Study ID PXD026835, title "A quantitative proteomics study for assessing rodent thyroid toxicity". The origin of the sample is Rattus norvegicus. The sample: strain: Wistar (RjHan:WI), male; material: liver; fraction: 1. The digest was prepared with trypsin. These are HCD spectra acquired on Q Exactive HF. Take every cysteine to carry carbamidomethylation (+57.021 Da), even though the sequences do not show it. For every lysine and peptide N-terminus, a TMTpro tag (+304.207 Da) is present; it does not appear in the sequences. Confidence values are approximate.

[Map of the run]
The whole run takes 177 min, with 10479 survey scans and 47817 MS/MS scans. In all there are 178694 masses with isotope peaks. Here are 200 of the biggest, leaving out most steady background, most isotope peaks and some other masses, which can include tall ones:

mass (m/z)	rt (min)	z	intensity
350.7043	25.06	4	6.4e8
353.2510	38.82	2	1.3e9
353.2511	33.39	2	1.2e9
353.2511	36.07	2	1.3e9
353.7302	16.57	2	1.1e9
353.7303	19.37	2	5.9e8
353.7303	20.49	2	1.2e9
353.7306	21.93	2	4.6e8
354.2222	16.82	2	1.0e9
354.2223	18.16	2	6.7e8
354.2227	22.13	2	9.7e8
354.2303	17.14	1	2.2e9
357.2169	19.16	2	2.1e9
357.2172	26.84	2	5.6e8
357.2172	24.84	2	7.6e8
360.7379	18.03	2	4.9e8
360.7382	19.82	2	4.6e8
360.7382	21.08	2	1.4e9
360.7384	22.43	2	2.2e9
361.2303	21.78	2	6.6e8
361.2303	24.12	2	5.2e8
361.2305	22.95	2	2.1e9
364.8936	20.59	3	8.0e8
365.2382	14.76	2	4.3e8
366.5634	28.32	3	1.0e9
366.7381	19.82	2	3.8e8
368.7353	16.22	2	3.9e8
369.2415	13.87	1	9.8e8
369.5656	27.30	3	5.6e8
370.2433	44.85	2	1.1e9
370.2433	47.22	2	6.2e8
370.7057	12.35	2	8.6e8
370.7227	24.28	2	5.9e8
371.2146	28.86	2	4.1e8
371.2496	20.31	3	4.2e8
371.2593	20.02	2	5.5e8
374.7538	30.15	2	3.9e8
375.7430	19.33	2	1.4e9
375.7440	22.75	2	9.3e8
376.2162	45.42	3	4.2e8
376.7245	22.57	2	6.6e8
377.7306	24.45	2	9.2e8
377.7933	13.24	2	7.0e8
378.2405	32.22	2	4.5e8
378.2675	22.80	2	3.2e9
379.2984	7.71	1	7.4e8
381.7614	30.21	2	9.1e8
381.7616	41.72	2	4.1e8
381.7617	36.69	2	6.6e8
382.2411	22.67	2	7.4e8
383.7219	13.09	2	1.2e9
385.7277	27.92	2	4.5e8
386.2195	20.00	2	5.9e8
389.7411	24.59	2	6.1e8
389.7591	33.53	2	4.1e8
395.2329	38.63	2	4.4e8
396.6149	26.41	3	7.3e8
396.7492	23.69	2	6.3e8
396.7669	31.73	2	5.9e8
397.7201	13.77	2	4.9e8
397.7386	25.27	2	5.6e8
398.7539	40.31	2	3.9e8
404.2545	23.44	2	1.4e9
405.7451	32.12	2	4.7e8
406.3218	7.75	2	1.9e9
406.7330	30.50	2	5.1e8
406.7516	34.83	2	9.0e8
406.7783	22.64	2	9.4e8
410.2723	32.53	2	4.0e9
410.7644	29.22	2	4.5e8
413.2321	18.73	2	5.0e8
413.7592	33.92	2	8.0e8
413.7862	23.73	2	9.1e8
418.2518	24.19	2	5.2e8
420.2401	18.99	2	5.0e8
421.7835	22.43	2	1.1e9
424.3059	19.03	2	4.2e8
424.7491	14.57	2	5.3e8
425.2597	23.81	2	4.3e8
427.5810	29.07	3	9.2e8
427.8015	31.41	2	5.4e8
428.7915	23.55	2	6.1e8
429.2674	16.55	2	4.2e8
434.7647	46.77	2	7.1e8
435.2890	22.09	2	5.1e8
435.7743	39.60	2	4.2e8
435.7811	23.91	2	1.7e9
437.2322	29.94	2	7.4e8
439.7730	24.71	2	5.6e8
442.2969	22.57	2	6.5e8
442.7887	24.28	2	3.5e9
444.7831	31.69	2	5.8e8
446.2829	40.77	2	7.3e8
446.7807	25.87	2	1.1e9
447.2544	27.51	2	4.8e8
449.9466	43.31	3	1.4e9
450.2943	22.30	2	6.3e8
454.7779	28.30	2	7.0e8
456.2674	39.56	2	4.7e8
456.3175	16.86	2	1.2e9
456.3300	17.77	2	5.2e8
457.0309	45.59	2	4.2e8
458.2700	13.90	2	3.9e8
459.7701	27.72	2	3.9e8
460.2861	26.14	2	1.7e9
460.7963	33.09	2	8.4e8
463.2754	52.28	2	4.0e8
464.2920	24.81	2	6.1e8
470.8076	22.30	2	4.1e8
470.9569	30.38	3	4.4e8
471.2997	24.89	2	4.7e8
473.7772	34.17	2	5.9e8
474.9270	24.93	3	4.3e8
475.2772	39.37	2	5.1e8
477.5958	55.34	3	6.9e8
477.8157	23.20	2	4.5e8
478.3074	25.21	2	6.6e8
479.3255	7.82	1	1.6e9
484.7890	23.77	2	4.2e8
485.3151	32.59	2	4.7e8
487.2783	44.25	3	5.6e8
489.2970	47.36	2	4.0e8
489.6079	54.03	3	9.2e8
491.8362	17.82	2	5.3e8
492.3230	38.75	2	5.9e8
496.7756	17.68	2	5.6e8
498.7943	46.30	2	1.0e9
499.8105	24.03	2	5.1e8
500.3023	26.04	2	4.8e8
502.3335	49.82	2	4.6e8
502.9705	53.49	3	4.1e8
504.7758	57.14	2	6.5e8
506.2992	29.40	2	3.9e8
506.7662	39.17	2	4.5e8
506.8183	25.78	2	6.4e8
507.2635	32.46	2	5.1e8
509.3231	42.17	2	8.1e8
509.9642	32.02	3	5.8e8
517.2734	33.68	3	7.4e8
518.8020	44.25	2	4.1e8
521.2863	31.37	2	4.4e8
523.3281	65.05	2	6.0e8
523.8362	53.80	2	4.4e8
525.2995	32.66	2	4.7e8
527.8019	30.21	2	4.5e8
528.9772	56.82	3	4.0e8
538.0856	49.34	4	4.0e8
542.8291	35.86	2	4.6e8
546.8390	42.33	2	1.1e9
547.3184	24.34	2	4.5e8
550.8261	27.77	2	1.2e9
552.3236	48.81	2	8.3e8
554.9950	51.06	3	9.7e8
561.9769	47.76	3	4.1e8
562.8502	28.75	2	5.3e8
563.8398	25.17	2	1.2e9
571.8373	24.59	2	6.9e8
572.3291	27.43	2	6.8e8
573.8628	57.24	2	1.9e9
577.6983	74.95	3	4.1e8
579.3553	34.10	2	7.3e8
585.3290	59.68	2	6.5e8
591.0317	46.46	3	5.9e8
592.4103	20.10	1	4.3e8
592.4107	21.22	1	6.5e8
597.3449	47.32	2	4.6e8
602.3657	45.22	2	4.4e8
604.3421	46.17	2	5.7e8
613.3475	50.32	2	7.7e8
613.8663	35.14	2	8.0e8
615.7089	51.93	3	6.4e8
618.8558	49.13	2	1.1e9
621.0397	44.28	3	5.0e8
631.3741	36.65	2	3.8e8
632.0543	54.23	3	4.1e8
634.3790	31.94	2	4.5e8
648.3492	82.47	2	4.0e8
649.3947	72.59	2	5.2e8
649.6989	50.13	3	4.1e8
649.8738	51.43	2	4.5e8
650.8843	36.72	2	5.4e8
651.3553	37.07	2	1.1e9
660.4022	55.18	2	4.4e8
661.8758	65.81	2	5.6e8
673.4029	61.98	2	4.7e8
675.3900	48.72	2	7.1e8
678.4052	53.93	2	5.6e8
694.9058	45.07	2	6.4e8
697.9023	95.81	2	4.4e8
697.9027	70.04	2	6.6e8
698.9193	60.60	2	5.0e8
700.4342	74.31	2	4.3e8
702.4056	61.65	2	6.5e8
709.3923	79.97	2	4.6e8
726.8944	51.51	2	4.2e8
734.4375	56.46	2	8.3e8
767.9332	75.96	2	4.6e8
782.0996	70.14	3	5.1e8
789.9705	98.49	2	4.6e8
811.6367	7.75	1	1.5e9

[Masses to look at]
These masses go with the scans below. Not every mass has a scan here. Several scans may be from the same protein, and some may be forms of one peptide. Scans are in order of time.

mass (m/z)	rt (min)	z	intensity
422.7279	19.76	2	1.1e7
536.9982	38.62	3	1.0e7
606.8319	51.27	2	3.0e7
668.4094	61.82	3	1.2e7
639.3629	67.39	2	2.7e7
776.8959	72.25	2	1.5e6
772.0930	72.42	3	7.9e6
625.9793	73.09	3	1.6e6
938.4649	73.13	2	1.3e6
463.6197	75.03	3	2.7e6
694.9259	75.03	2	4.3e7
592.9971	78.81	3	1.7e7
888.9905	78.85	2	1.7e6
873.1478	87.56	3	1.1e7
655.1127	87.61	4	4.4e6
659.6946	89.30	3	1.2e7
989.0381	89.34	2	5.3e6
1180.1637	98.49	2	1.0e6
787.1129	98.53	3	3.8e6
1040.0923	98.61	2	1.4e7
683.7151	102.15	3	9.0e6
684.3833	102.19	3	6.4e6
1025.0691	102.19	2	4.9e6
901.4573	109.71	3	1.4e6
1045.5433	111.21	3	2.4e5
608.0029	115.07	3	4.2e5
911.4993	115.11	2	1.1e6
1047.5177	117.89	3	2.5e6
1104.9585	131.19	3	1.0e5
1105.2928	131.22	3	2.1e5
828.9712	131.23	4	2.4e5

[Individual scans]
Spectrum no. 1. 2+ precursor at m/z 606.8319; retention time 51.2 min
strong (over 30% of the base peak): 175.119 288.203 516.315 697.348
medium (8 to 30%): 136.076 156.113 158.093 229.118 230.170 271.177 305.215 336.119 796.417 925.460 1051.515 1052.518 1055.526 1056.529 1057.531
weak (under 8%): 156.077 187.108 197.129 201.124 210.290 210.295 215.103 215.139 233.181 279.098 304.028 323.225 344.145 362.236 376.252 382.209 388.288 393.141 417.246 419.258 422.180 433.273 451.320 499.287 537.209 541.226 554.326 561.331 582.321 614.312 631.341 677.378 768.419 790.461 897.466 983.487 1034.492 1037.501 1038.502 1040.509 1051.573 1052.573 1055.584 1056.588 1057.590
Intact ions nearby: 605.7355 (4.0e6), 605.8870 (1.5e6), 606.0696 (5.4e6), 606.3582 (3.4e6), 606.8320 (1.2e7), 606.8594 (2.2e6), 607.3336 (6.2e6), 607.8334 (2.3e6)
Putative peptide: GGYDVEIR - high
Annotation: 175.119 (y1); 288.203 (y2); 417.246 (y3); 516.315 (y4); 631.341 (y5); 362.236 (b1); 419.258 (b2); 582.321 (b3); 697.348 (b4); 796.417 (b5); 925.460 (b6); 158.093 (y1-NH3); 271.177 (y2-NH3); 499.287 (y4-NH3); 614.312 (y5-NH3); 554.326 (a3); 768.419 (a5); 897.466 (a6); 187.108 (internal DV-CO); 201.124 (internal VE-CO); 215.103 (internal DV); 229.118 (internal VE); 279.098 (internal YD); 336.119 (internal GYD); 344.145 (internal DVE); 136.076 (Y immonium); 305.215 (tag ion)

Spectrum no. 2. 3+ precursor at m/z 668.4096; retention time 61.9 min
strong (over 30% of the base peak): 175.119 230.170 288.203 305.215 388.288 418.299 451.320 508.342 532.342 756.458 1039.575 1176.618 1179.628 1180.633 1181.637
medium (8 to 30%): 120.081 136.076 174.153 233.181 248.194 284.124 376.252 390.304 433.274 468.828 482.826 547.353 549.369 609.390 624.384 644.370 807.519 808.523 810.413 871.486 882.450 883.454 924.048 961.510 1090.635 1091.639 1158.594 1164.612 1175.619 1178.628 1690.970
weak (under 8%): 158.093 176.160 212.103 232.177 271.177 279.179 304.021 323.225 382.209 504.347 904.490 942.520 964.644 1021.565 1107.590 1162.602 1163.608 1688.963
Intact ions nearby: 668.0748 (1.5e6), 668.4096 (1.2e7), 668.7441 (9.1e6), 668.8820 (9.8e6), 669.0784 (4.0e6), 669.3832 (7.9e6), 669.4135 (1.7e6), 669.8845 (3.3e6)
Putative peptide: LNKPADFTGK - high
Annotation: 451.320 (y1); 508.342 (y2); 609.390 (y3); 756.458 (y4); 871.486 (y5); 942.520 (y6); 1039.575 (y7); 418.299 (b1); 532.342 (b2); 964.644 (b3); 482.826 (b3 2+); 624.384 (b6 2+); 1021.565 (y7-H2O); 390.304 (a1); 504.347 (a2); 284.124 (internal PAD); 120.081 (F immonium); 305.215 (tag ion)

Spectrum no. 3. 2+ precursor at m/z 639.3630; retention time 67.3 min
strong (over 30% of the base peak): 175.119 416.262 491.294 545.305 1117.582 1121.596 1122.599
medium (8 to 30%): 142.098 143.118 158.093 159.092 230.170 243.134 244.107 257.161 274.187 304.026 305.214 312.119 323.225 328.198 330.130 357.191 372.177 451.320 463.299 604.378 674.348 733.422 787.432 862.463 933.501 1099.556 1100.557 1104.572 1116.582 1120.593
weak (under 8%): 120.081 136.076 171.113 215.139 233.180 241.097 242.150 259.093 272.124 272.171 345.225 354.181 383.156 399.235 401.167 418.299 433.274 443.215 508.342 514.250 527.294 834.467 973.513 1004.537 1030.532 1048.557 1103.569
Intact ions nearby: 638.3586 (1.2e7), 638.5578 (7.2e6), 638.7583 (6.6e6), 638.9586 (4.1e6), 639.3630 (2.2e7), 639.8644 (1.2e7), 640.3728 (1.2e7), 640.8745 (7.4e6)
Putative peptide: WIEEAAVR - high
Annotation: 175.119 (y1); 274.187 (y2); 345.225 (y3); 416.262 (y4); 545.305 (y5); 674.348 (y6); 787.432 (y7); 491.294 (b1); 604.378 (b2); 733.422 (b3); 862.463 (b4); 933.501 (b5); 1004.537 (b6); 158.093 (y1-NH3); 257.161 (y2-NH3); 328.198 (y3-NH3); 399.235 (y4-NH3); 527.294 (y5-H2O); 463.299 (a1); 834.467 (a4); 143.118 (internal AV-CO); 171.113 (internal AV); 215.139 (internal IE-CO); 242.150 (internal AAV); 243.134 (internal IE); 259.093 (internal EE); 272.124 (internal EAA); 312.119 (internal EEA-H2O); 330.130 (internal EEA); 372.177 (internal IEE); 401.167 (internal EEAA); 443.215 (internal IEEA); 159.092 (W immonium); 305.214 (tag ion)

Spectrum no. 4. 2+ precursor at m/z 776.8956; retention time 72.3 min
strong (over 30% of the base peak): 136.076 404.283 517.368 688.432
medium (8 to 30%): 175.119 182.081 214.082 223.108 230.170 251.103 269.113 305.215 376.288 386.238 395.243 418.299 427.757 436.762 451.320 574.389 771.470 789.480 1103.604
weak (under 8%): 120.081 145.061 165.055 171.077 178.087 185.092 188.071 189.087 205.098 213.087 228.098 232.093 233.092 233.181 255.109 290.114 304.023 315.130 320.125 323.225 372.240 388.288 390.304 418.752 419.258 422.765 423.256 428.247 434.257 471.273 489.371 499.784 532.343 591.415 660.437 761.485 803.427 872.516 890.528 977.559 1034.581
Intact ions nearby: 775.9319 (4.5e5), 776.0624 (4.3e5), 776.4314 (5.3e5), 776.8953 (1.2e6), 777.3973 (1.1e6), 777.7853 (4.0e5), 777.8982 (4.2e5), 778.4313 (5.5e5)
Putative peptide: VIGNTTSGSYSY - high
Annotation: 182.081 (y1); 269.113 (y2); 404.283 (b1); 517.368 (b2); 574.389 (b3); 688.432 (b4); 789.480 (b5); 890.528 (b6); 977.559 (b7); 1034.581 (b8); 251.103 (y2-H2O); 771.470 (b5-H2O); 872.516 (b6-H2O); 1103.604 (b9-H2O); 376.288 (a1); 489.371 (a2); 660.437 (a4); 761.485 (a5); 145.061 (internal SG); 171.077 (internal TS-H2O); 189.087 (internal TS); 214.082 (internal SGS-H2O); 232.093 (internal SGS); 136.076 (Y immonium); 305.215 (tag ion)

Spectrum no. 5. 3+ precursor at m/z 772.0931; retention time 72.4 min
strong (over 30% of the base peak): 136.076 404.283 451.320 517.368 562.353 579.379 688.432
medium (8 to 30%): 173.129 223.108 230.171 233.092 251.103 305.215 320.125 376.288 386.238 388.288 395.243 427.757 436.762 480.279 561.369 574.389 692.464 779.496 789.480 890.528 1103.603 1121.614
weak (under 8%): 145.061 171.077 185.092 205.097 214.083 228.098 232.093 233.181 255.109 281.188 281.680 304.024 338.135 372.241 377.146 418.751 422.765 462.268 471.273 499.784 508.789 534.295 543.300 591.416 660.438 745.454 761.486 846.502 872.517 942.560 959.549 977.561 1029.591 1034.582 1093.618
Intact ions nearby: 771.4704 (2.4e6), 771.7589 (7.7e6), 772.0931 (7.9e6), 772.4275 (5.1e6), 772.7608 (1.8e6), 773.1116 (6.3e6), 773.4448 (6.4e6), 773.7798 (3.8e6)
Putative peptide: VIGNTTSGSYSYSIQK picked at isotope +1 - high
Annotation: 451.320 (y1); 579.379 (y2); 692.464 (y3); 779.496 (y4); 942.560 (y5); 1029.591 (y6); 404.283 (b1); 517.368 (b2); 574.389 (b3); 688.432 (b4); 789.480 (b5); 890.528 (b6); 977.561 (b7); 1034.582 (b8); 1121.614 (b9); 561.369 (y2-H2O); 562.353 (y2-NH3); 281.680 (y2-NH3 2+); 761.486 (y4-H2O); 872.517 (b6-H2O); 959.549 (b7-H2O); 1103.603 (b9-H2O); 376.288 (a1); 660.438 (a4); 1093.618 (a9); 145.061 (internal SG); 214.083 (internal SGS-H2O); 223.108 (internal SY-CO); 232.093 (internal SGS); 233.092 (internal SY-H2O); 251.103 (internal SY); 320.125 (internal SYS-H2O); 338.135 (internal SYS); 136.076 (Y immonium); 305.215 (tag ion)

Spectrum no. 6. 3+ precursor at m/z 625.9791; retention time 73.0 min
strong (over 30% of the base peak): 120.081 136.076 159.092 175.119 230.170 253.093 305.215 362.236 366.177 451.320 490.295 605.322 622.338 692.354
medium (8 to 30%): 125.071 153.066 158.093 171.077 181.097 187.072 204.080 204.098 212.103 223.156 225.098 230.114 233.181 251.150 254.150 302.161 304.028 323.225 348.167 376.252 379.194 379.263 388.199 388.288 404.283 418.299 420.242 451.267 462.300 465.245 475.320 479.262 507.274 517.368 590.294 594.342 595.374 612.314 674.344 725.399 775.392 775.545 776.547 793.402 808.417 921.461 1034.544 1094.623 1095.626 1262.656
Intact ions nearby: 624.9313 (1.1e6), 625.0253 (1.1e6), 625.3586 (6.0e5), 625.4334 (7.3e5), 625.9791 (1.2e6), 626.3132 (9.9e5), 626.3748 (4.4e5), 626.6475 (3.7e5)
Putative peptide: GQDSTQLLDHLCAN - high
Annotation: 204.098 (y2); 362.236 (b1); 490.295 (b2); 605.322 (b3); 692.354 (b4); 793.402 (b5); 921.461 (b6); 1034.544 (b7); 1262.656 (b9); 187.072 (y2-NH3); 674.344 (b4-H2O); 775.392 (b5-H2O); 462.300 (a2); 366.177 (internal LDH); 479.262 (internal LLDH); 305.215 (tag ion)

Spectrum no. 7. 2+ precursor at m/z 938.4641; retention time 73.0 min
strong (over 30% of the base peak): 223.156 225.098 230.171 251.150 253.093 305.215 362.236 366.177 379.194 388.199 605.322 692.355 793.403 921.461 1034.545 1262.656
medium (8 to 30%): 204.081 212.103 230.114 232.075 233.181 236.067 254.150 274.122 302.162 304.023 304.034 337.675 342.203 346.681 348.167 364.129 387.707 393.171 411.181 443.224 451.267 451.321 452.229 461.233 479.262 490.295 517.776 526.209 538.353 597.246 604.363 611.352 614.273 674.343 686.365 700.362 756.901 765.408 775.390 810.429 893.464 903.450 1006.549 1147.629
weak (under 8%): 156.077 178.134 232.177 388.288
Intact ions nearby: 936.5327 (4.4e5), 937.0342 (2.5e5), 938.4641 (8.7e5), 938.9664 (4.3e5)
The same neutral mass as scan 6, in a different charge state and at about the same time. Recurring here: scan 6's b1, b2, b3, b4, b5, b6, b7 and b9.
Putative peptide: GQDSTQLLDHLCAN - high
Annotation: 364.129 (y3); 614.273 (y5); 362.236 (b1); 490.295 (b2); 605.322 (b3); 692.355 (b4); 793.403 (b5); 921.461 (b6); 1034.545 (b7); 1147.629 (b8); 1262.656 (b9); 700.362 (b10 2+); 756.901 (b11 2+); 597.246 (y5-NH3); 674.343 (b4-H2O); 775.390 (b5-H2O); 903.450 (b6-H2O); 765.408 (a5); 893.464 (a6); 1006.549 (a7); 204.081 (internal CA-CO); 212.103 (internal TQ-H2O); 223.156 (internal HL-CO); 225.098 (internal DH-CO); 230.114 (internal TQ); 232.075 (internal CA); 251.150 (internal HL); 253.093 (internal DH); 274.122 (internal LC); 342.203 (internal LLD); 366.177 (internal LDH); 411.181 (internal HLC); 479.262 (internal LLDH); 526.209 (internal DHLC); 305.215 (tag ion)

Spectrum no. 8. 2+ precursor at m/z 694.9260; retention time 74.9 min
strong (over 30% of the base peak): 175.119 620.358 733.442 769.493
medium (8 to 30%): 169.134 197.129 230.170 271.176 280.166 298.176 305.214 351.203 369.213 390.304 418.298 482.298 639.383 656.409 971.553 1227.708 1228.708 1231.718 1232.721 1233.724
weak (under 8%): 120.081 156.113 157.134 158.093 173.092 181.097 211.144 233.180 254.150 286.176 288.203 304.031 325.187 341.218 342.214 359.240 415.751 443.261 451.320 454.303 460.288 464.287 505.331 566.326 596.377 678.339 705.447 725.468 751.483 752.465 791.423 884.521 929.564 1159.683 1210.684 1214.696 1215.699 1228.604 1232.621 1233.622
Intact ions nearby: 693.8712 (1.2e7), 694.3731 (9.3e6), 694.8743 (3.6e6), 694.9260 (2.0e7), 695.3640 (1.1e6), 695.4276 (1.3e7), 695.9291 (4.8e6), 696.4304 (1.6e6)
Putative peptide: ISDIPVTAIR - high
Annotation: 175.119 (y1); 288.203 (y2); 359.240 (y3); 460.288 (y4); 656.409 (y6); 769.493 (y7); 884.521 (y8); 971.553 (y9); 418.298 (b1); 505.331 (b2); 620.358 (b3); 733.442 (b4); 929.564 (b6); 158.093 (y1-NH3); 271.176 (y2-NH3); 342.214 (y3-NH3); 443.261 (y4-NH3); 639.383 (y6-NH3); 751.483 (y7-H2O); 752.465 (y7-NH3); 390.304 (a1); 705.447 (a4); 169.134 (internal PV-CO); 173.092 (internal TA); 197.129 (internal PV); 211.144 (internal IP); 280.166 (internal PVT-H2O); 286.176 (internal TAI); 298.176 (internal PVT); 369.213 (internal PVTA); 482.298 (internal PVTAI); 305.214 (tag ion)

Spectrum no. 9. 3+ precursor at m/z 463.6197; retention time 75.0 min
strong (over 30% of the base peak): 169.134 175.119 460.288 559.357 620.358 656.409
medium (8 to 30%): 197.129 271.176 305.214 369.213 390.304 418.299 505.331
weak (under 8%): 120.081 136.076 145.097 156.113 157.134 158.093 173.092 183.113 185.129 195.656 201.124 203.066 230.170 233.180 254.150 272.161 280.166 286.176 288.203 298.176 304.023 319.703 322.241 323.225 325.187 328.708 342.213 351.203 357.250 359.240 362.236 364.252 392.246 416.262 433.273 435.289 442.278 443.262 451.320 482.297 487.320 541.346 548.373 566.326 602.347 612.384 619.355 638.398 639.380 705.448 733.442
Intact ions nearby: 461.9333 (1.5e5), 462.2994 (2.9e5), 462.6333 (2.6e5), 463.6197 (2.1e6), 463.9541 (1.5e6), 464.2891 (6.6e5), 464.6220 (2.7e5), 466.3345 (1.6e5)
Same neutral mass as scan 8, in a different charge state and at about the same time. Shared peaks include scan 8's b2, b3, b4, y1, y2, y3, y4 and y6.
Putative peptide: ISDIPVTAIR - high
Annotation: 175.119 (y1); 288.203 (y2); 359.240 (y3); 460.288 (y4); 559.357 (y5); 656.409 (y6); 328.708 (y6 2+); 418.299 (b1); 505.331 (b2); 620.358 (b3); 733.442 (b4); 158.093 (y1-NH3); 271.176 (y2-NH3); 342.213 (y3-NH3); 442.278 (y4-H2O); 443.262 (y4-NH3); 541.346 (y5-H2O); 638.398 (y6-H2O); 639.380 (y6-NH3); 319.703 (y6-H2O 2+); 487.320 (b2-H2O); 602.347 (b3-H2O); 390.304 (a1); 705.448 (a4); 145.097 (internal TA-CO); 157.134 (internal AI-CO); 169.134 (internal PV-CO); 173.092 (internal TA); 183.113 (internal VT-H2O); 185.129 (internal AI); 197.129 (internal PV); 201.124 (internal VT); 203.066 (internal SD); 254.150 (internal VTA-H2O); 272.161 (internal VTA); 280.166 (internal PVT-H2O); 286.176 (internal TAI); 298.176 (internal PVT); 369.213 (internal PVTA); 482.297 (internal PVTAI); 305.214 (tag ion)

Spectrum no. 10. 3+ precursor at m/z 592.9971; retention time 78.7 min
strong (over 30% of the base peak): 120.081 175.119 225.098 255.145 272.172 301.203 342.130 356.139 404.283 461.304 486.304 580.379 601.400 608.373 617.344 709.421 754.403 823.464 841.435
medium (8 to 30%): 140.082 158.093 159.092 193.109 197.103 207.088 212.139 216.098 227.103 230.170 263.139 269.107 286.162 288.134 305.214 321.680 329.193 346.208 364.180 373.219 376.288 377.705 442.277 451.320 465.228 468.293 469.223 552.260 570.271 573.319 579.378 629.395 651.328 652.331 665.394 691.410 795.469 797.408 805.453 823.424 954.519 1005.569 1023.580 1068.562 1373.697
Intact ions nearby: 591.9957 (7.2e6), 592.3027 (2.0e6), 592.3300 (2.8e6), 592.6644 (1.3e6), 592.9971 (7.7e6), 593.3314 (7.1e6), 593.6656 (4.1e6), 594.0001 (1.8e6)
Putative peptide: VGFTNISHMLTPR - high
Annotation: 175.119 (y1); 272.172 (y2); 373.219 (y3); 486.304 (y4); 617.344 (y5); 754.403 (y6); 377.705 (y6 2+); 841.435 (y7); 954.519 (y8); 1068.562 (y9); 1373.697 (y12); 404.283 (b1); 461.304 (b2); 608.373 (b3); 709.421 (b4); 823.464 (b5); 1023.580 (b7); 158.093 (y1-NH3); 255.145 (y2-NH3); 468.293 (y4-H2O); 823.424 (y7-H2O); 691.410 (b4-H2O); 805.453 (b5-H2O); 1005.569 (b7-H2O); 376.288 (a1); 580.379 (a3); 795.469 (a5); 197.103 (internal SH-CO); 207.088 (internal SH-H2O); 216.098 (internal TN); 225.098 (internal SH); 269.107 (internal HM); 356.139 (internal SHM); 469.223 (internal ISHM); 120.081 (F immonium); 305.214 (tag ion)

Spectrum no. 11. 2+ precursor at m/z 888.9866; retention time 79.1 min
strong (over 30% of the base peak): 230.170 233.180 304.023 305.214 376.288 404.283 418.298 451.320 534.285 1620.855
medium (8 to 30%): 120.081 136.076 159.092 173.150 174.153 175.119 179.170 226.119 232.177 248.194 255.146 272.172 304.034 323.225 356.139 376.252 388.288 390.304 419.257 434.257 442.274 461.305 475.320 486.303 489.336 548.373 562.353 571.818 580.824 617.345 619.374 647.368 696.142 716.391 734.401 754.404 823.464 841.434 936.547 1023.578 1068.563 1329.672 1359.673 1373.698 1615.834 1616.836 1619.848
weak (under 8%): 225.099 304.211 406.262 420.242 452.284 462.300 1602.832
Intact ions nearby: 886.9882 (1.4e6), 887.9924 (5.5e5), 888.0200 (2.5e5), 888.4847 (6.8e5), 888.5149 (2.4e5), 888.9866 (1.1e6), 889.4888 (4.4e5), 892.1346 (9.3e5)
Same neutral mass as scan 10, in a different charge state and at about the same time. Shared peaks include that scan's y1, y2, y4, y5, y6, y7, y9 and y12.
Putative peptide: VGFTNISHMLTPR - fairly high
Annotation: 175.119 (y1); 272.172 (y2); 486.303 (y4); 617.345 (y5); 754.404 (y6); 841.434 (y7); 1068.563 (y9); 1373.698 (y12); 404.283 (b1); 461.305 (b2); 823.464 (b5); 936.547 (b6); 1023.578 (b7); 580.824 (b8 2+); 255.146 (y2-NH3); 571.818 (b8-H2O 2+); 376.288 (a1); 356.139 (internal SHM); 120.081 (F immonium); 305.214 (tag ion)

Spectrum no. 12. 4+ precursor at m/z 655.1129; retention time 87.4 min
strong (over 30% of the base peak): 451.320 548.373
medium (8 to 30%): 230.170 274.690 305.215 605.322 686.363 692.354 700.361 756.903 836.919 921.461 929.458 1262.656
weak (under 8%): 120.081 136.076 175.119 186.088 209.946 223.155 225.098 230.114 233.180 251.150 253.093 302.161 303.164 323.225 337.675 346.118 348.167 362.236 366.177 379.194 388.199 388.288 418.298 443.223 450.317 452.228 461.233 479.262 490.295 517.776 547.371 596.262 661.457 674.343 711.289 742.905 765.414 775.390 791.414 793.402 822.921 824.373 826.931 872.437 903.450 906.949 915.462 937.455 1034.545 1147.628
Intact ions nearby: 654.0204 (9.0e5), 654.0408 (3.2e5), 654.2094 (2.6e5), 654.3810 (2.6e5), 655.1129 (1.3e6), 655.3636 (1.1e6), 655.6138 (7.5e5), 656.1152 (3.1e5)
Against scan 6, the neutral mass is about 741.51 Da heavier. The peaks in common include that scan's b1, b2, b3, b4, b5, b6, b7 and b9.
Putative peptide: GQDSTQLLDHLCANVIPK - high
Annotation: 451.320 (y1); 548.373 (y2); 274.690 (y2 2+); 661.457 (y3); 362.236 (b1); 490.295 (b2); 605.322 (b3); 692.354 (b4); 793.402 (b5); 921.461 (b6); 1034.545 (b7); 1147.628 (b8); 1262.656 (b9); 700.361 (b10 2+); 756.903 (b11 2+); 836.919 (b12 2+); 872.437 (b13 2+); 929.458 (b14 2+); 674.343 (b4-H2O); 775.390 (b5-H2O); 903.450 (b6-H2O); 186.088 (internal AN); 223.155 (internal HL-CO); 225.098 (internal DH-CO); 230.114 (internal TQ); 251.150 (internal HL); 253.093 (internal DH); 346.118 (internal CAN); 366.177 (internal LDH); 479.262 (internal LLDH); 305.215 (tag ion)

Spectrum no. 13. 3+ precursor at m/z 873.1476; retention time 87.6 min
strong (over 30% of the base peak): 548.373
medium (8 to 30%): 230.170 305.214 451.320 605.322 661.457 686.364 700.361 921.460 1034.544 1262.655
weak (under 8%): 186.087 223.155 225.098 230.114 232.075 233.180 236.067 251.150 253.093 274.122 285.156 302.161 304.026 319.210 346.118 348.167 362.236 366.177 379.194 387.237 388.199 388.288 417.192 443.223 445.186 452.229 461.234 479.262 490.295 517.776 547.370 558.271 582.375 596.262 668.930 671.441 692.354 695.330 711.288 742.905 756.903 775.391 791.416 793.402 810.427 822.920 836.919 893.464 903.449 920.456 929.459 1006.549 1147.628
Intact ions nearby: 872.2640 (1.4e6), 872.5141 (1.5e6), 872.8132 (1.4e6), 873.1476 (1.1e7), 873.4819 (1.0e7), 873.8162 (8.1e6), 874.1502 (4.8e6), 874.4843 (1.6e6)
Same neutral mass as scan 12, at another charge and at about the same time. Recurring here: scan 12's b9, b10 2+, b11 2+, b12 2+, b14 2+, y1, y2 and y3.
Putative peptide: GQDSTQLLDHLCANVIPK - high
Annotation: 451.320 (y1); 548.373 (y2); 661.457 (y3); 362.236 (b1); 490.295 (b2); 605.322 (b3); 692.354 (b4); 793.402 (b5); 921.460 (b6); 1034.544 (b7); 1147.628 (b8); 1262.655 (b9); 700.361 (b10 2+); 756.903 (b11 2+); 836.919 (b12 2+); 929.459 (b14 2+); 775.391 (b5-H2O); 903.449 (b6-H2O); 920.456 (b14-H2O 2+); 893.464 (a6); 1006.549 (a7); 186.087 (internal AN); 223.155 (internal HL-CO); 225.098 (internal DH-CO); 230.114 (internal TQ); 232.075 (internal CA); 251.150 (internal HL); 253.093 (internal DH); 274.122 (internal LC); 285.156 (internal ANV); 346.118 (internal CAN); 366.177 (internal LDH); 445.186 (internal CANV); 479.262 (internal LLDH); 305.214 (tag ion)

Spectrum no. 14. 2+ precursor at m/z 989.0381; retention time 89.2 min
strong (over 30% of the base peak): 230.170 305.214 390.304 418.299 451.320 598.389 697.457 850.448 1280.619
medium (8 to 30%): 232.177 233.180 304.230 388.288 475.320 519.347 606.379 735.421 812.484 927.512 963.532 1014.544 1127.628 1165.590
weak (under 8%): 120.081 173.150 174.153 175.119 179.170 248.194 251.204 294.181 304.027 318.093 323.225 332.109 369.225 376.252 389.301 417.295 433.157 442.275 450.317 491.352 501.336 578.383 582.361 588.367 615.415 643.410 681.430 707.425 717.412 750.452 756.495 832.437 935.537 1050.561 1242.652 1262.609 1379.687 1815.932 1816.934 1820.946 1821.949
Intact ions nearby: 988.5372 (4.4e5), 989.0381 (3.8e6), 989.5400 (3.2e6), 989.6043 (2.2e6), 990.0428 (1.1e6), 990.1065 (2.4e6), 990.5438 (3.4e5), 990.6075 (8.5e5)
Putative peptide: LTSEDLSDDVFK - high
Annotation: 451.320 (y1); 598.389 (y2); 697.457 (y3); 812.484 (y4); 927.512 (y5); 1014.544 (y6); 1127.628 (y7); 1242.652 (y8); 418.299 (b1); 519.347 (b2); 606.379 (b3); 735.421 (b4); 850.448 (b5); 963.532 (b6); 1050.561 (b7); 1165.590 (b8); 1280.619 (b9); 1379.687 (b10); 501.336 (b2-H2O); 588.367 (b3-H2O); 717.412 (b4-H2O); 832.437 (b5-H2O); 1262.609 (b9-H2O); 390.304 (a1); 491.352 (a2); 578.383 (a3); 707.425 (a4); 935.537 (a6); 318.093 (internal SDD); 332.109 (internal SED); 433.157 (internal TSED); 120.081 (F immonium); 305.214 (tag ion)

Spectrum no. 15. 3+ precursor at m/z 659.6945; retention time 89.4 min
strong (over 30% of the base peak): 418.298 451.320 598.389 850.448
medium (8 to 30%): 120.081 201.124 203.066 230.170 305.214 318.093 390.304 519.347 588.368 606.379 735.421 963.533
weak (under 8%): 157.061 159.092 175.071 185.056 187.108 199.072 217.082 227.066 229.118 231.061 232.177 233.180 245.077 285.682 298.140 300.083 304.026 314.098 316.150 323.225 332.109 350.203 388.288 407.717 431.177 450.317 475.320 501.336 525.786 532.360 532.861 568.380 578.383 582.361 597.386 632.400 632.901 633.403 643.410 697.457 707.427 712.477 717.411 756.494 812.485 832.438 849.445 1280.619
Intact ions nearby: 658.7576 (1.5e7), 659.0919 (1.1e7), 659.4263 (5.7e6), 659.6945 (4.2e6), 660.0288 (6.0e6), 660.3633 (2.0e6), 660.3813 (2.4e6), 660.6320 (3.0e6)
The same neutral mass as scan 14, in a different charge state and at about the same time. The peaks in common include that scan's b4, b5, b6, b9, y1, y2, y3 and y4.
Putative peptide: LTSEDLSDDVFK - high
Annotation: 451.320 (y1); 598.389 (y2); 697.457 (y3); 812.485 (y4); 418.298 (b1); 519.347 (b2); 606.379 (b3); 735.421 (b4); 850.448 (b5); 963.533 (b6); 1280.619 (b9); 501.336 (b2-H2O); 588.368 (b3-H2O); 717.411 (b4-H2O); 832.438 (b5-H2O); 390.304 (a1); 578.383 (a3); 707.427 (a4); 175.071 (internal SD-CO); 185.056 (internal SD-H2O); 199.072 (internal SE-H2O); 201.124 (internal LS); 203.066 (internal SD); 217.082 (internal SE); 227.066 (internal ED-H2O); 229.118 (internal DL); 231.061 (internal DD); 245.077 (internal ED); 298.140 (internal DLS-H2O); 300.083 (internal SDD-H2O); 314.098 (internal SED-H2O); 316.150 (internal DLS); 318.093 (internal SDD); 332.109 (internal SED); 431.177 (internal DLSD); 120.081 (F immonium); 305.214 (tag ion)

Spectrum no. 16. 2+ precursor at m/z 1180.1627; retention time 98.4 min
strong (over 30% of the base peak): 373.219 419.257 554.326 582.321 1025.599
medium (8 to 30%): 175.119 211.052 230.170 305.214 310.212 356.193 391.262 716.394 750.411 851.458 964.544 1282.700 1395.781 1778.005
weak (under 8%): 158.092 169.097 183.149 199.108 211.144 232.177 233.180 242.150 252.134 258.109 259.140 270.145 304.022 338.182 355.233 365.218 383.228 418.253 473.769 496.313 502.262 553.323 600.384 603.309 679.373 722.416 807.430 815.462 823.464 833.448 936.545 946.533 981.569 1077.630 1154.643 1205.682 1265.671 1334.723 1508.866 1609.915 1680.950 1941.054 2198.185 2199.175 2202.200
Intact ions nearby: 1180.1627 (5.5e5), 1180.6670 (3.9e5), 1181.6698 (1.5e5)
Putative peptide: NYPATIIQEPLVLTEPTR - high
Annotation: 175.119 (y1); 373.219 (y3); 502.262 (y4); 603.309 (y5); 716.394 (y6); 815.462 (y7); 1025.599 (y9); 1154.643 (y10); 1282.700 (y11); 1395.781 (y12); 1508.866 (y13); 1609.915 (y14); 1680.950 (y15); 1778.005 (y16); 1941.054 (y17); 419.257 (b1); 582.321 (b2); 679.373 (b3); 750.411 (b4); 851.458 (b5); 964.544 (b6); 1077.630 (b7); 1205.682 (b8); 1334.723 (b9); 158.092 (y1-NH3); 259.140 (y2-NH3); 356.193 (y3-NH3); 1265.671 (y11-NH3); 833.448 (b5-H2O); 946.533 (b6-H2O); 391.262 (a1); 554.326 (a2); 722.416 (a4); 823.464 (a5); 936.545 (a6); 169.097 (internal PA); 183.149 (internal PL-CO); 199.108 (internal PT); 211.144 (internal PL); 242.150 (internal IQ); 252.134 (internal PAT-H2O); 258.109 (internal QE); 270.145 (internal PAT); 310.212 (internal PLV); 355.233 (internal IIQ); 383.228 (internal PATI); 496.313 (internal PATII); 305.214 (tag ion)

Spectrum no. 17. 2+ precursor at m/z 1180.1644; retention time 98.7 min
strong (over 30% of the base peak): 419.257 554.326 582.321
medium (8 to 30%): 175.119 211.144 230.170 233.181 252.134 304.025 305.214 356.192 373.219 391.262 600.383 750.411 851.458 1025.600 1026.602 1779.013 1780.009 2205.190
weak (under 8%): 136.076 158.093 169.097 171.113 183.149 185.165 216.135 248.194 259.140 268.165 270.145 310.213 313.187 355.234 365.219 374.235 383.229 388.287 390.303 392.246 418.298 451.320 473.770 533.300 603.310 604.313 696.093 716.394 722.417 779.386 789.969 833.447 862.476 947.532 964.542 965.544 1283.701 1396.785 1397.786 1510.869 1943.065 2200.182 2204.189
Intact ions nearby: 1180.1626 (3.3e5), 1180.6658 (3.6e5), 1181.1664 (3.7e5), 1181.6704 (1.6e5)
The same precursor as scan 16 and at about the same time. Recurring here: that scan's b4, b5, b6, y1, y3, y5, y6 and y9.
Putative peptide: NYPATIIQEPLVLTEPTR - high
Annotation: 175.119 (y1); 373.219 (y3); 603.310 (y5); 716.394 (y6); 1025.600 (y9); 419.257 (b1); 582.321 (b2); 750.411 (b4); 851.458 (b5); 964.542 (b6); 158.093 (y1-NH3); 259.140 (y2-NH3); 356.192 (y3-NH3); 833.447 (b5-H2O); 391.262 (a1); 554.326 (a2); 722.417 (a4); 169.097 (internal PA); 183.149 (internal PL-CO); 211.144 (internal PL); 252.134 (internal PAT-H2O); 270.145 (internal PAT); 310.213 (internal PLV); 355.234 (internal IIQ); 383.229 (internal PATI); 136.076 (Y immonium); 305.214 (tag ion)

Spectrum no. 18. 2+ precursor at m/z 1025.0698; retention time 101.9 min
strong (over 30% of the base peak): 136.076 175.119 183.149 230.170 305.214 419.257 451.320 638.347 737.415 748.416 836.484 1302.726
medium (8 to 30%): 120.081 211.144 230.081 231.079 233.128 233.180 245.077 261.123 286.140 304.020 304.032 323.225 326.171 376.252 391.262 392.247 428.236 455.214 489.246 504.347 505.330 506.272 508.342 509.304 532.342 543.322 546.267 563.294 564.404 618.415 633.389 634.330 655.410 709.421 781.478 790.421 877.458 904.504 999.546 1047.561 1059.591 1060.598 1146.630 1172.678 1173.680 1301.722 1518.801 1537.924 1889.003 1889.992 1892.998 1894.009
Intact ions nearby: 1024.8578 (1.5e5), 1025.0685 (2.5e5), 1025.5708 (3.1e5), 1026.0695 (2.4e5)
Putative peptide: NITDELGVLGVAGPYAR - high
Annotation: 175.119 (y1); 506.272 (y4); 563.294 (y5); 634.330 (y6); 790.421 (y8); 1059.591 (y11); 1172.678 (y12); 1301.722 (y13); 419.257 (b1); 532.342 (b2); 633.389 (b3); 748.416 (b4); 877.458 (b5); 1047.561 (b7); 1146.630 (b8); 489.246 (y4-NH3); 546.267 (y5-NH3); 391.262 (a1); 504.347 (a2); 136.076 (Y immonium); 305.214 (tag ion); 1173.680 (y12 M+1); 1302.726 (y13 M+1)

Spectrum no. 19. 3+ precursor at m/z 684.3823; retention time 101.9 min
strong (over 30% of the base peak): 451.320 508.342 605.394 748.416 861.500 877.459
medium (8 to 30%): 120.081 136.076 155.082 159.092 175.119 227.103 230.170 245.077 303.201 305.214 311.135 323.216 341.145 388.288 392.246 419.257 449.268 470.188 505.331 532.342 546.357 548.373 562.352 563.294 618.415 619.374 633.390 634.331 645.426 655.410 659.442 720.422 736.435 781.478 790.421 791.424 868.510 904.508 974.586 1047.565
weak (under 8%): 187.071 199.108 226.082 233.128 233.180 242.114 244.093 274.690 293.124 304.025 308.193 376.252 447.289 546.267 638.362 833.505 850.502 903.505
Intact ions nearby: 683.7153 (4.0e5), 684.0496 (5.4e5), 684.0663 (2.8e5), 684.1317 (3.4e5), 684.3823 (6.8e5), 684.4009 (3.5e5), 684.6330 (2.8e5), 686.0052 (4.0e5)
Putative peptide: NITDELGVLGVAGPYAR picked at isotope +2 - high
Annotation: 175.119 (y1); 563.294 (y5); 634.331 (y6); 790.421 (y8); 903.505 (y9); 419.257 (b1); 532.342 (b2); 633.390 (b3); 748.416 (b4); 877.459 (b5); 1047.565 (b7); 546.267 (y5-NH3); 605.394 (a3); 720.422 (a4); 136.076 (Y immonium); 305.214 (tag ion); 791.424 (y8 M+1); 904.508 (y9 M+1)

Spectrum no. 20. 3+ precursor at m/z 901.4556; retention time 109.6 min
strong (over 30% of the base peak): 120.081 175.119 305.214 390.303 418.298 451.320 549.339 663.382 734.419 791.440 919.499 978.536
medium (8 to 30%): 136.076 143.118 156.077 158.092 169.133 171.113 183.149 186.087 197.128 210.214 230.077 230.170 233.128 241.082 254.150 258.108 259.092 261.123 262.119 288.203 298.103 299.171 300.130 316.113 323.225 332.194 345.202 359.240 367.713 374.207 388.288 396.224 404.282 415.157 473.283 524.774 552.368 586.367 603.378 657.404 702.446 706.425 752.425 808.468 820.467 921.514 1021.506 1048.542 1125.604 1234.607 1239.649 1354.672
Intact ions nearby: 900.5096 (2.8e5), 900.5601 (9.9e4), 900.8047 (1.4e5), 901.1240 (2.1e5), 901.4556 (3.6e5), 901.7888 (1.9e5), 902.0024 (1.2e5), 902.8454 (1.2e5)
Putative peptide: IMNAGQEEGIDNFGTYALNALR picked at isotope +1 - high
Annotation: 175.119 (y1); 288.203 (y2); 359.240 (y3); 473.283 (y4); 586.367 (y5); 657.404 (y6); 820.467 (y7); 921.514 (y8); 978.536 (y9); 1125.604 (y10); 1239.649 (y11); 1354.672 (y12); 418.298 (b1); 549.339 (b2); 663.382 (b3); 734.419 (b4); 791.440 (b5); 919.499 (b6); 1048.542 (b7); 1234.607 (b9); 158.092 (y1-NH3); 390.303 (a1); 706.425 (a4); 143.118 (internal GI-CO); 171.113 (internal GI); 186.087 (internal NA); 230.077 (internal DN); 241.082 (internal EE-H2O); 258.108 (internal QE); 259.092 (internal EE); 262.119 (internal NF); 298.103 (internal EEG-H2O); 299.171 (internal ALN); 316.113 (internal EEG); 120.081 (F immonium); 136.076 (Y immonium); 305.214 (tag ion)

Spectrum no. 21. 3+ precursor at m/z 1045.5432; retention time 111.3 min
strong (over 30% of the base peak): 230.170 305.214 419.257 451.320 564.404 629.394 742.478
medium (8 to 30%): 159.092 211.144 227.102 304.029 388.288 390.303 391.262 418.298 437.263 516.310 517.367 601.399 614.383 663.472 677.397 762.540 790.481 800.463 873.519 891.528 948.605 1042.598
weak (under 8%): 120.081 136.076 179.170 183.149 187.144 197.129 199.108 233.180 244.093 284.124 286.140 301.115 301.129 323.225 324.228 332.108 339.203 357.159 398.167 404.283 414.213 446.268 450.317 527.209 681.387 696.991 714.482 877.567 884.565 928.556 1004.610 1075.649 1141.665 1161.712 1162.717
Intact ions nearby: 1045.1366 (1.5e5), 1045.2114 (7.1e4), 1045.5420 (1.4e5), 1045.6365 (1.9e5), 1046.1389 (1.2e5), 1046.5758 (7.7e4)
Putative peptide: LVCLTLATDDVDPEGNESVWYK picked at isotope +2 - fairly high
Annotation: 451.320 (y1); 614.383 (y2); 800.463 (y3); 418.298 (b1); 517.367 (b2); 677.397 (b3); 790.481 (b4); 891.528 (b5); 1004.610 (b6); 1075.649 (b7); 873.519 (b5-H2O); 390.303 (a1); 284.124 (internal PEG); 301.115 (internal EGN); 332.108 (internal TDD); 398.167 (internal PEGN); 527.209 (internal PEGNE); 136.076 (Y immonium); 159.092 (W immonium); 305.214 (tag ion)

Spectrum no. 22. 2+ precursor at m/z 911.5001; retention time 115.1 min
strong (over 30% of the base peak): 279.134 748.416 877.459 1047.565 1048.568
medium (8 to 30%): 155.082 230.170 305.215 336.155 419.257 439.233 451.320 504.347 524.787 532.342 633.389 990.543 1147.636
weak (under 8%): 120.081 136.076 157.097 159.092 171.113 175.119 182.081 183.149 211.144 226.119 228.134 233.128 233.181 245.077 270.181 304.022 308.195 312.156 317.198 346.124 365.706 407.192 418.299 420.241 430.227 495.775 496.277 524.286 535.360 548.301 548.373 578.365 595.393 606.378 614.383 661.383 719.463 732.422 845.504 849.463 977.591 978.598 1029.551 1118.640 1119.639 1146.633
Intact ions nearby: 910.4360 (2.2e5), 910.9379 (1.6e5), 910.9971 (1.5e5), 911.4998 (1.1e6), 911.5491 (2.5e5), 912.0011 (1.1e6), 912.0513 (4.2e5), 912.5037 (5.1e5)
Compared with scan 18, this peptide measures about 227.14 Da lighter. The peaks in common include that scan's b1, b2, b3, b4, b5, b7 and b8. Moved by the same mass: that scan's y4 to 279.134 (y2 here), y5 to 336.155 (y3 here), y6 to 407.192 (y4 here).
Putative peptide: NITDELGVLGVAGPY - high
Annotation: 182.081 (y1); 279.134 (y2); 336.155 (y3); 407.192 (y4); 419.257 (b1); 532.342 (b2); 633.389 (b3); 748.416 (b4); 877.459 (b5); 990.543 (b6); 1047.565 (b7); 1146.633 (b8); 1029.551 (b7-H2O); 504.347 (a2); 849.463 (a5); 1118.640 (a8); 155.082 (internal GP); 157.097 (internal GV); 171.113 (internal LG); 226.119 (internal AGP); 228.134 (internal GVA); 245.077 (internal DE); 270.181 (internal LGV); 346.124 (internal TDE); 136.076 (Y immonium); 305.215 (tag ion); 1048.568 (b7 M+1)

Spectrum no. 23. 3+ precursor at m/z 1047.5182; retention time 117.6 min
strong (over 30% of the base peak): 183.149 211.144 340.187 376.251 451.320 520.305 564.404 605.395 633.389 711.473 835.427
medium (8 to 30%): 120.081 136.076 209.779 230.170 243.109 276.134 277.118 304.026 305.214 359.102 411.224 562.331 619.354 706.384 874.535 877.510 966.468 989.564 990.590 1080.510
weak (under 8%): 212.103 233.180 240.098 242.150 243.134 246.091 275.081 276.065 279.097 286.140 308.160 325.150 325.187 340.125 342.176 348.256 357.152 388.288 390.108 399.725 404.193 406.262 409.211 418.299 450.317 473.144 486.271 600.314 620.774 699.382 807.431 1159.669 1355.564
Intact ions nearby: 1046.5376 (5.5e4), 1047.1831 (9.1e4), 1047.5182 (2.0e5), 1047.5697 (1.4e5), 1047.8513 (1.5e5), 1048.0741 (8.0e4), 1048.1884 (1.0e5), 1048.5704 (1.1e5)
Putative peptide: AWGSEMNCDTNPLEAGLDYFIK picked at isotope +1 - high
Annotation: 451.320 (y1); 564.404 (y2); 711.473 (y3); 874.535 (y4); 989.564 (y5); 1159.669 (y7); 376.251 (b1); 562.331 (b2); 619.354 (b3); 706.384 (b4); 835.427 (b5); 966.468 (b6); 1080.510 (b7); 1355.564 (b9); 348.256 (a1); 807.431 (a5); 183.149 (internal PL-CO); 211.144 (internal PL); 212.103 (internal NP); 242.150 (internal AGL); 243.134 (internal LE); 246.091 (internal MN); 275.081 (internal NC); 276.065 (internal CD); 279.097 (internal DY); 286.140 (internal GLD); 325.187 (internal NPL); 340.187 (internal PLE); 390.108 (internal NCD); 411.224 (internal PLEA); 120.081 (F immonium); 136.076 (Y immonium); 305.214 (tag ion)

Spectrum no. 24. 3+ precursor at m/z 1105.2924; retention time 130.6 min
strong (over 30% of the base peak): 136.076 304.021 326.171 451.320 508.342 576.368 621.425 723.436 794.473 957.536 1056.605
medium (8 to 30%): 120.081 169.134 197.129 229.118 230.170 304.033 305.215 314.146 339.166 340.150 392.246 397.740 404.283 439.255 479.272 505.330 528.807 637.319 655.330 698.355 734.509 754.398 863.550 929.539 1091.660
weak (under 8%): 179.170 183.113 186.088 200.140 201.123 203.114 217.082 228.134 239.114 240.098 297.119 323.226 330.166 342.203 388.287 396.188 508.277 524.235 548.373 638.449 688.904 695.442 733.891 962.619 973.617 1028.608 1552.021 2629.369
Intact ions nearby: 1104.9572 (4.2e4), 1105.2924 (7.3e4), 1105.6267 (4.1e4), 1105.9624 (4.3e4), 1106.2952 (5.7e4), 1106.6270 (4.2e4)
Putative peptide: SLAFAYVPVELSEVGQQVEVELLGK picked at isotope +1 - high
Annotation: 451.320 (y1); 508.342 (y2); 621.425 (y3); 734.509 (y4); 863.550 (y5); 962.619 (y6); 1091.660 (y7); 392.246 (b1); 505.330 (b2); 576.368 (b3); 723.436 (b4); 794.473 (b5); 957.536 (b6); 1056.605 (b7); 548.373 (a3); 695.442 (a4); 929.539 (a6); 1028.608 (a7); 169.134 (internal VP-CO); 183.113 (internal LS-H2O); 186.088 (internal GQ); 197.129 (internal VP); 200.140 (internal QV-CO); 201.123 (internal LS); 217.082 (internal SE); 228.134 (internal QV); 229.118 (internal VE); 314.146 (internal GQQ); 326.171 (internal PVE); 330.166 (internal ELS); 342.203 (internal VEL); 439.255 (internal PVEL); 655.330 (internal PVELSE); 120.081 (F immonium); 136.076 (Y immonium); 305.215 (tag ion)

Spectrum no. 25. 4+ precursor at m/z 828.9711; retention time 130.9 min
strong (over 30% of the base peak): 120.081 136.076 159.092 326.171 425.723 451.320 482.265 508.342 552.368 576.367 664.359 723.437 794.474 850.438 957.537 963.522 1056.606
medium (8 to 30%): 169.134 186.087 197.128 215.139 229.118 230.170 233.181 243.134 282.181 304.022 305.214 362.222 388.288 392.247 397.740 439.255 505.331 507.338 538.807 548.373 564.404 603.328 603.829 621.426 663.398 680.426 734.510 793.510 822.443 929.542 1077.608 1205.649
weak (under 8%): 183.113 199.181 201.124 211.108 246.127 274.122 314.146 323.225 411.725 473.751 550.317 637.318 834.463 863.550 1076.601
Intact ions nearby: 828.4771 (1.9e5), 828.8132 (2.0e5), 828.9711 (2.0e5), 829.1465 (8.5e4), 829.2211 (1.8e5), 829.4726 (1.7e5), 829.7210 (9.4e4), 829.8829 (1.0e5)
Putative peptide: SLAFAYVPVELSEVGQQVEVELLGK - high
Annotation: 451.320 (y1); 508.342 (y2); 621.426 (y3); 734.510 (y4); 863.550 (y5); 392.247 (b1); 505.331 (b2); 576.367 (b3); 723.437 (b4); 794.474 (b5); 957.537 (b6); 1056.606 (b7); 548.373 (a3); 929.542 (a6); 169.134 (internal VP-CO); 183.113 (internal LS-H2O); 186.087 (internal GQ); 197.128 (internal VP); 201.124 (internal LS); 211.108 (internal VE-H2O); 215.139 (internal EL-CO); 229.118 (internal VE); 243.134 (internal EL); 314.146 (internal GQQ); 326.171 (internal PVE); 439.255 (internal PVEL); 120.081 (F immonium); 136.076 (Y immonium); 305.214 (tag ion)
Apparently also in the isolation window: SGTNWLIEIVCLIQTK (3+), giving 550.317 (b3); 552.368 (y2); 664.359 (b4); 680.426 (y3); 793.510 (y4); 850.438 (b5); 963.522 (b6); 1076.601 (b7); 1205.649 (b8)

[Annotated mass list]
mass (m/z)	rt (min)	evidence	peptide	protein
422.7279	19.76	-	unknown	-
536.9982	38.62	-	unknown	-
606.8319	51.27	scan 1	GGYDVEIR	Dmgdh
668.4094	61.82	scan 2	LNKPADFTGK	Dmgdh
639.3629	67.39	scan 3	WIEEAAVR	Dmgdh
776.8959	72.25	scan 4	VIGNTTSGSYSY	Dmgdh
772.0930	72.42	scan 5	VIGNTTSGSYSYSIQK picked at isotope +1	Dmgdh
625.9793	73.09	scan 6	GQDSTQLLDHLCAN	Dmgdh
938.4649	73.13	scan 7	GQDSTQLLDHLCAN	Dmgdh
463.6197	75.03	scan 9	ISDIPVTAIR	Dmgdh
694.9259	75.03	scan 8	ISDIPVTAIR	Dmgdh
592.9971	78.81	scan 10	VGFTNISHMLTPR	Dmgdh
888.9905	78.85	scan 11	VGFTNISHMLTPR	Dmgdh
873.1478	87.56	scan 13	GQDSTQLLDHLCANVIPK	Dmgdh
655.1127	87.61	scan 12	GQDSTQLLDHLCANVIPK	Dmgdh
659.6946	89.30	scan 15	LTSEDLSDDVFK	Dmgdh
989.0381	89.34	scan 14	LTSEDLSDDVFK	Dmgdh
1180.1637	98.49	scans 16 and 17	NYPATIIQEPLVLTEPTR	Dmgdh
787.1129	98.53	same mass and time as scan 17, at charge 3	NYPATIIQEPLVLTEPTR	Dmgdh
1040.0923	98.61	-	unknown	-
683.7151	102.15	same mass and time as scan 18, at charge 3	NITDELGVLGVAGPYAR	Dmgdh
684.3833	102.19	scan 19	NITDELGVLGVAGPYAR picked at isotope +2	Dmgdh
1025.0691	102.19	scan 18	NITDELGVLGVAGPYAR	Dmgdh
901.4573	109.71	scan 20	IMNAGQEEGIDNFGTYALNALR picked at isotope +1	Dmgdh
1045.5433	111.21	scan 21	LVCLTLATDDVDPEGNESVWYK picked at isotope +2	Dmgdh
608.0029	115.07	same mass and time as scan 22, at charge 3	NITDELGVLGVAGPY	Dmgdh
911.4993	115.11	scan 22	NITDELGVLGVAGPY	Dmgdh
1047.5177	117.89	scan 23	AWGSEMNCDTNPLEAGLDYFIK picked at isotope +1	Dmgdh
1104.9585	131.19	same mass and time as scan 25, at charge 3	SLAFAYVPVELSEVGQQVEVELLGK	Dmgdh
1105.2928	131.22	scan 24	SLAFAYVPVELSEVGQQVEVELLGK picked at isotope +1	Dmgdh
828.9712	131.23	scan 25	SLAFAYVPVELSEVGQQVEVELLGK	Dmgdh

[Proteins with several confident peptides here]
- Scans 1, 2, 3, 4, 5, 6, 7, 8, 9, 10, 11, 12, 13, 14, 15, 16, 17, 18, 19, 20, 21, 22, 23, 24 and 25: 17 peptides of Dimethylglycine dehydrogenase, mitochondrial (Dmgdh, Q63342). These scans cover residues 537-567, 599-631, 637-648, 657-666, 691-712, 719-750, 765-786 and 789-847 of its 857 residues.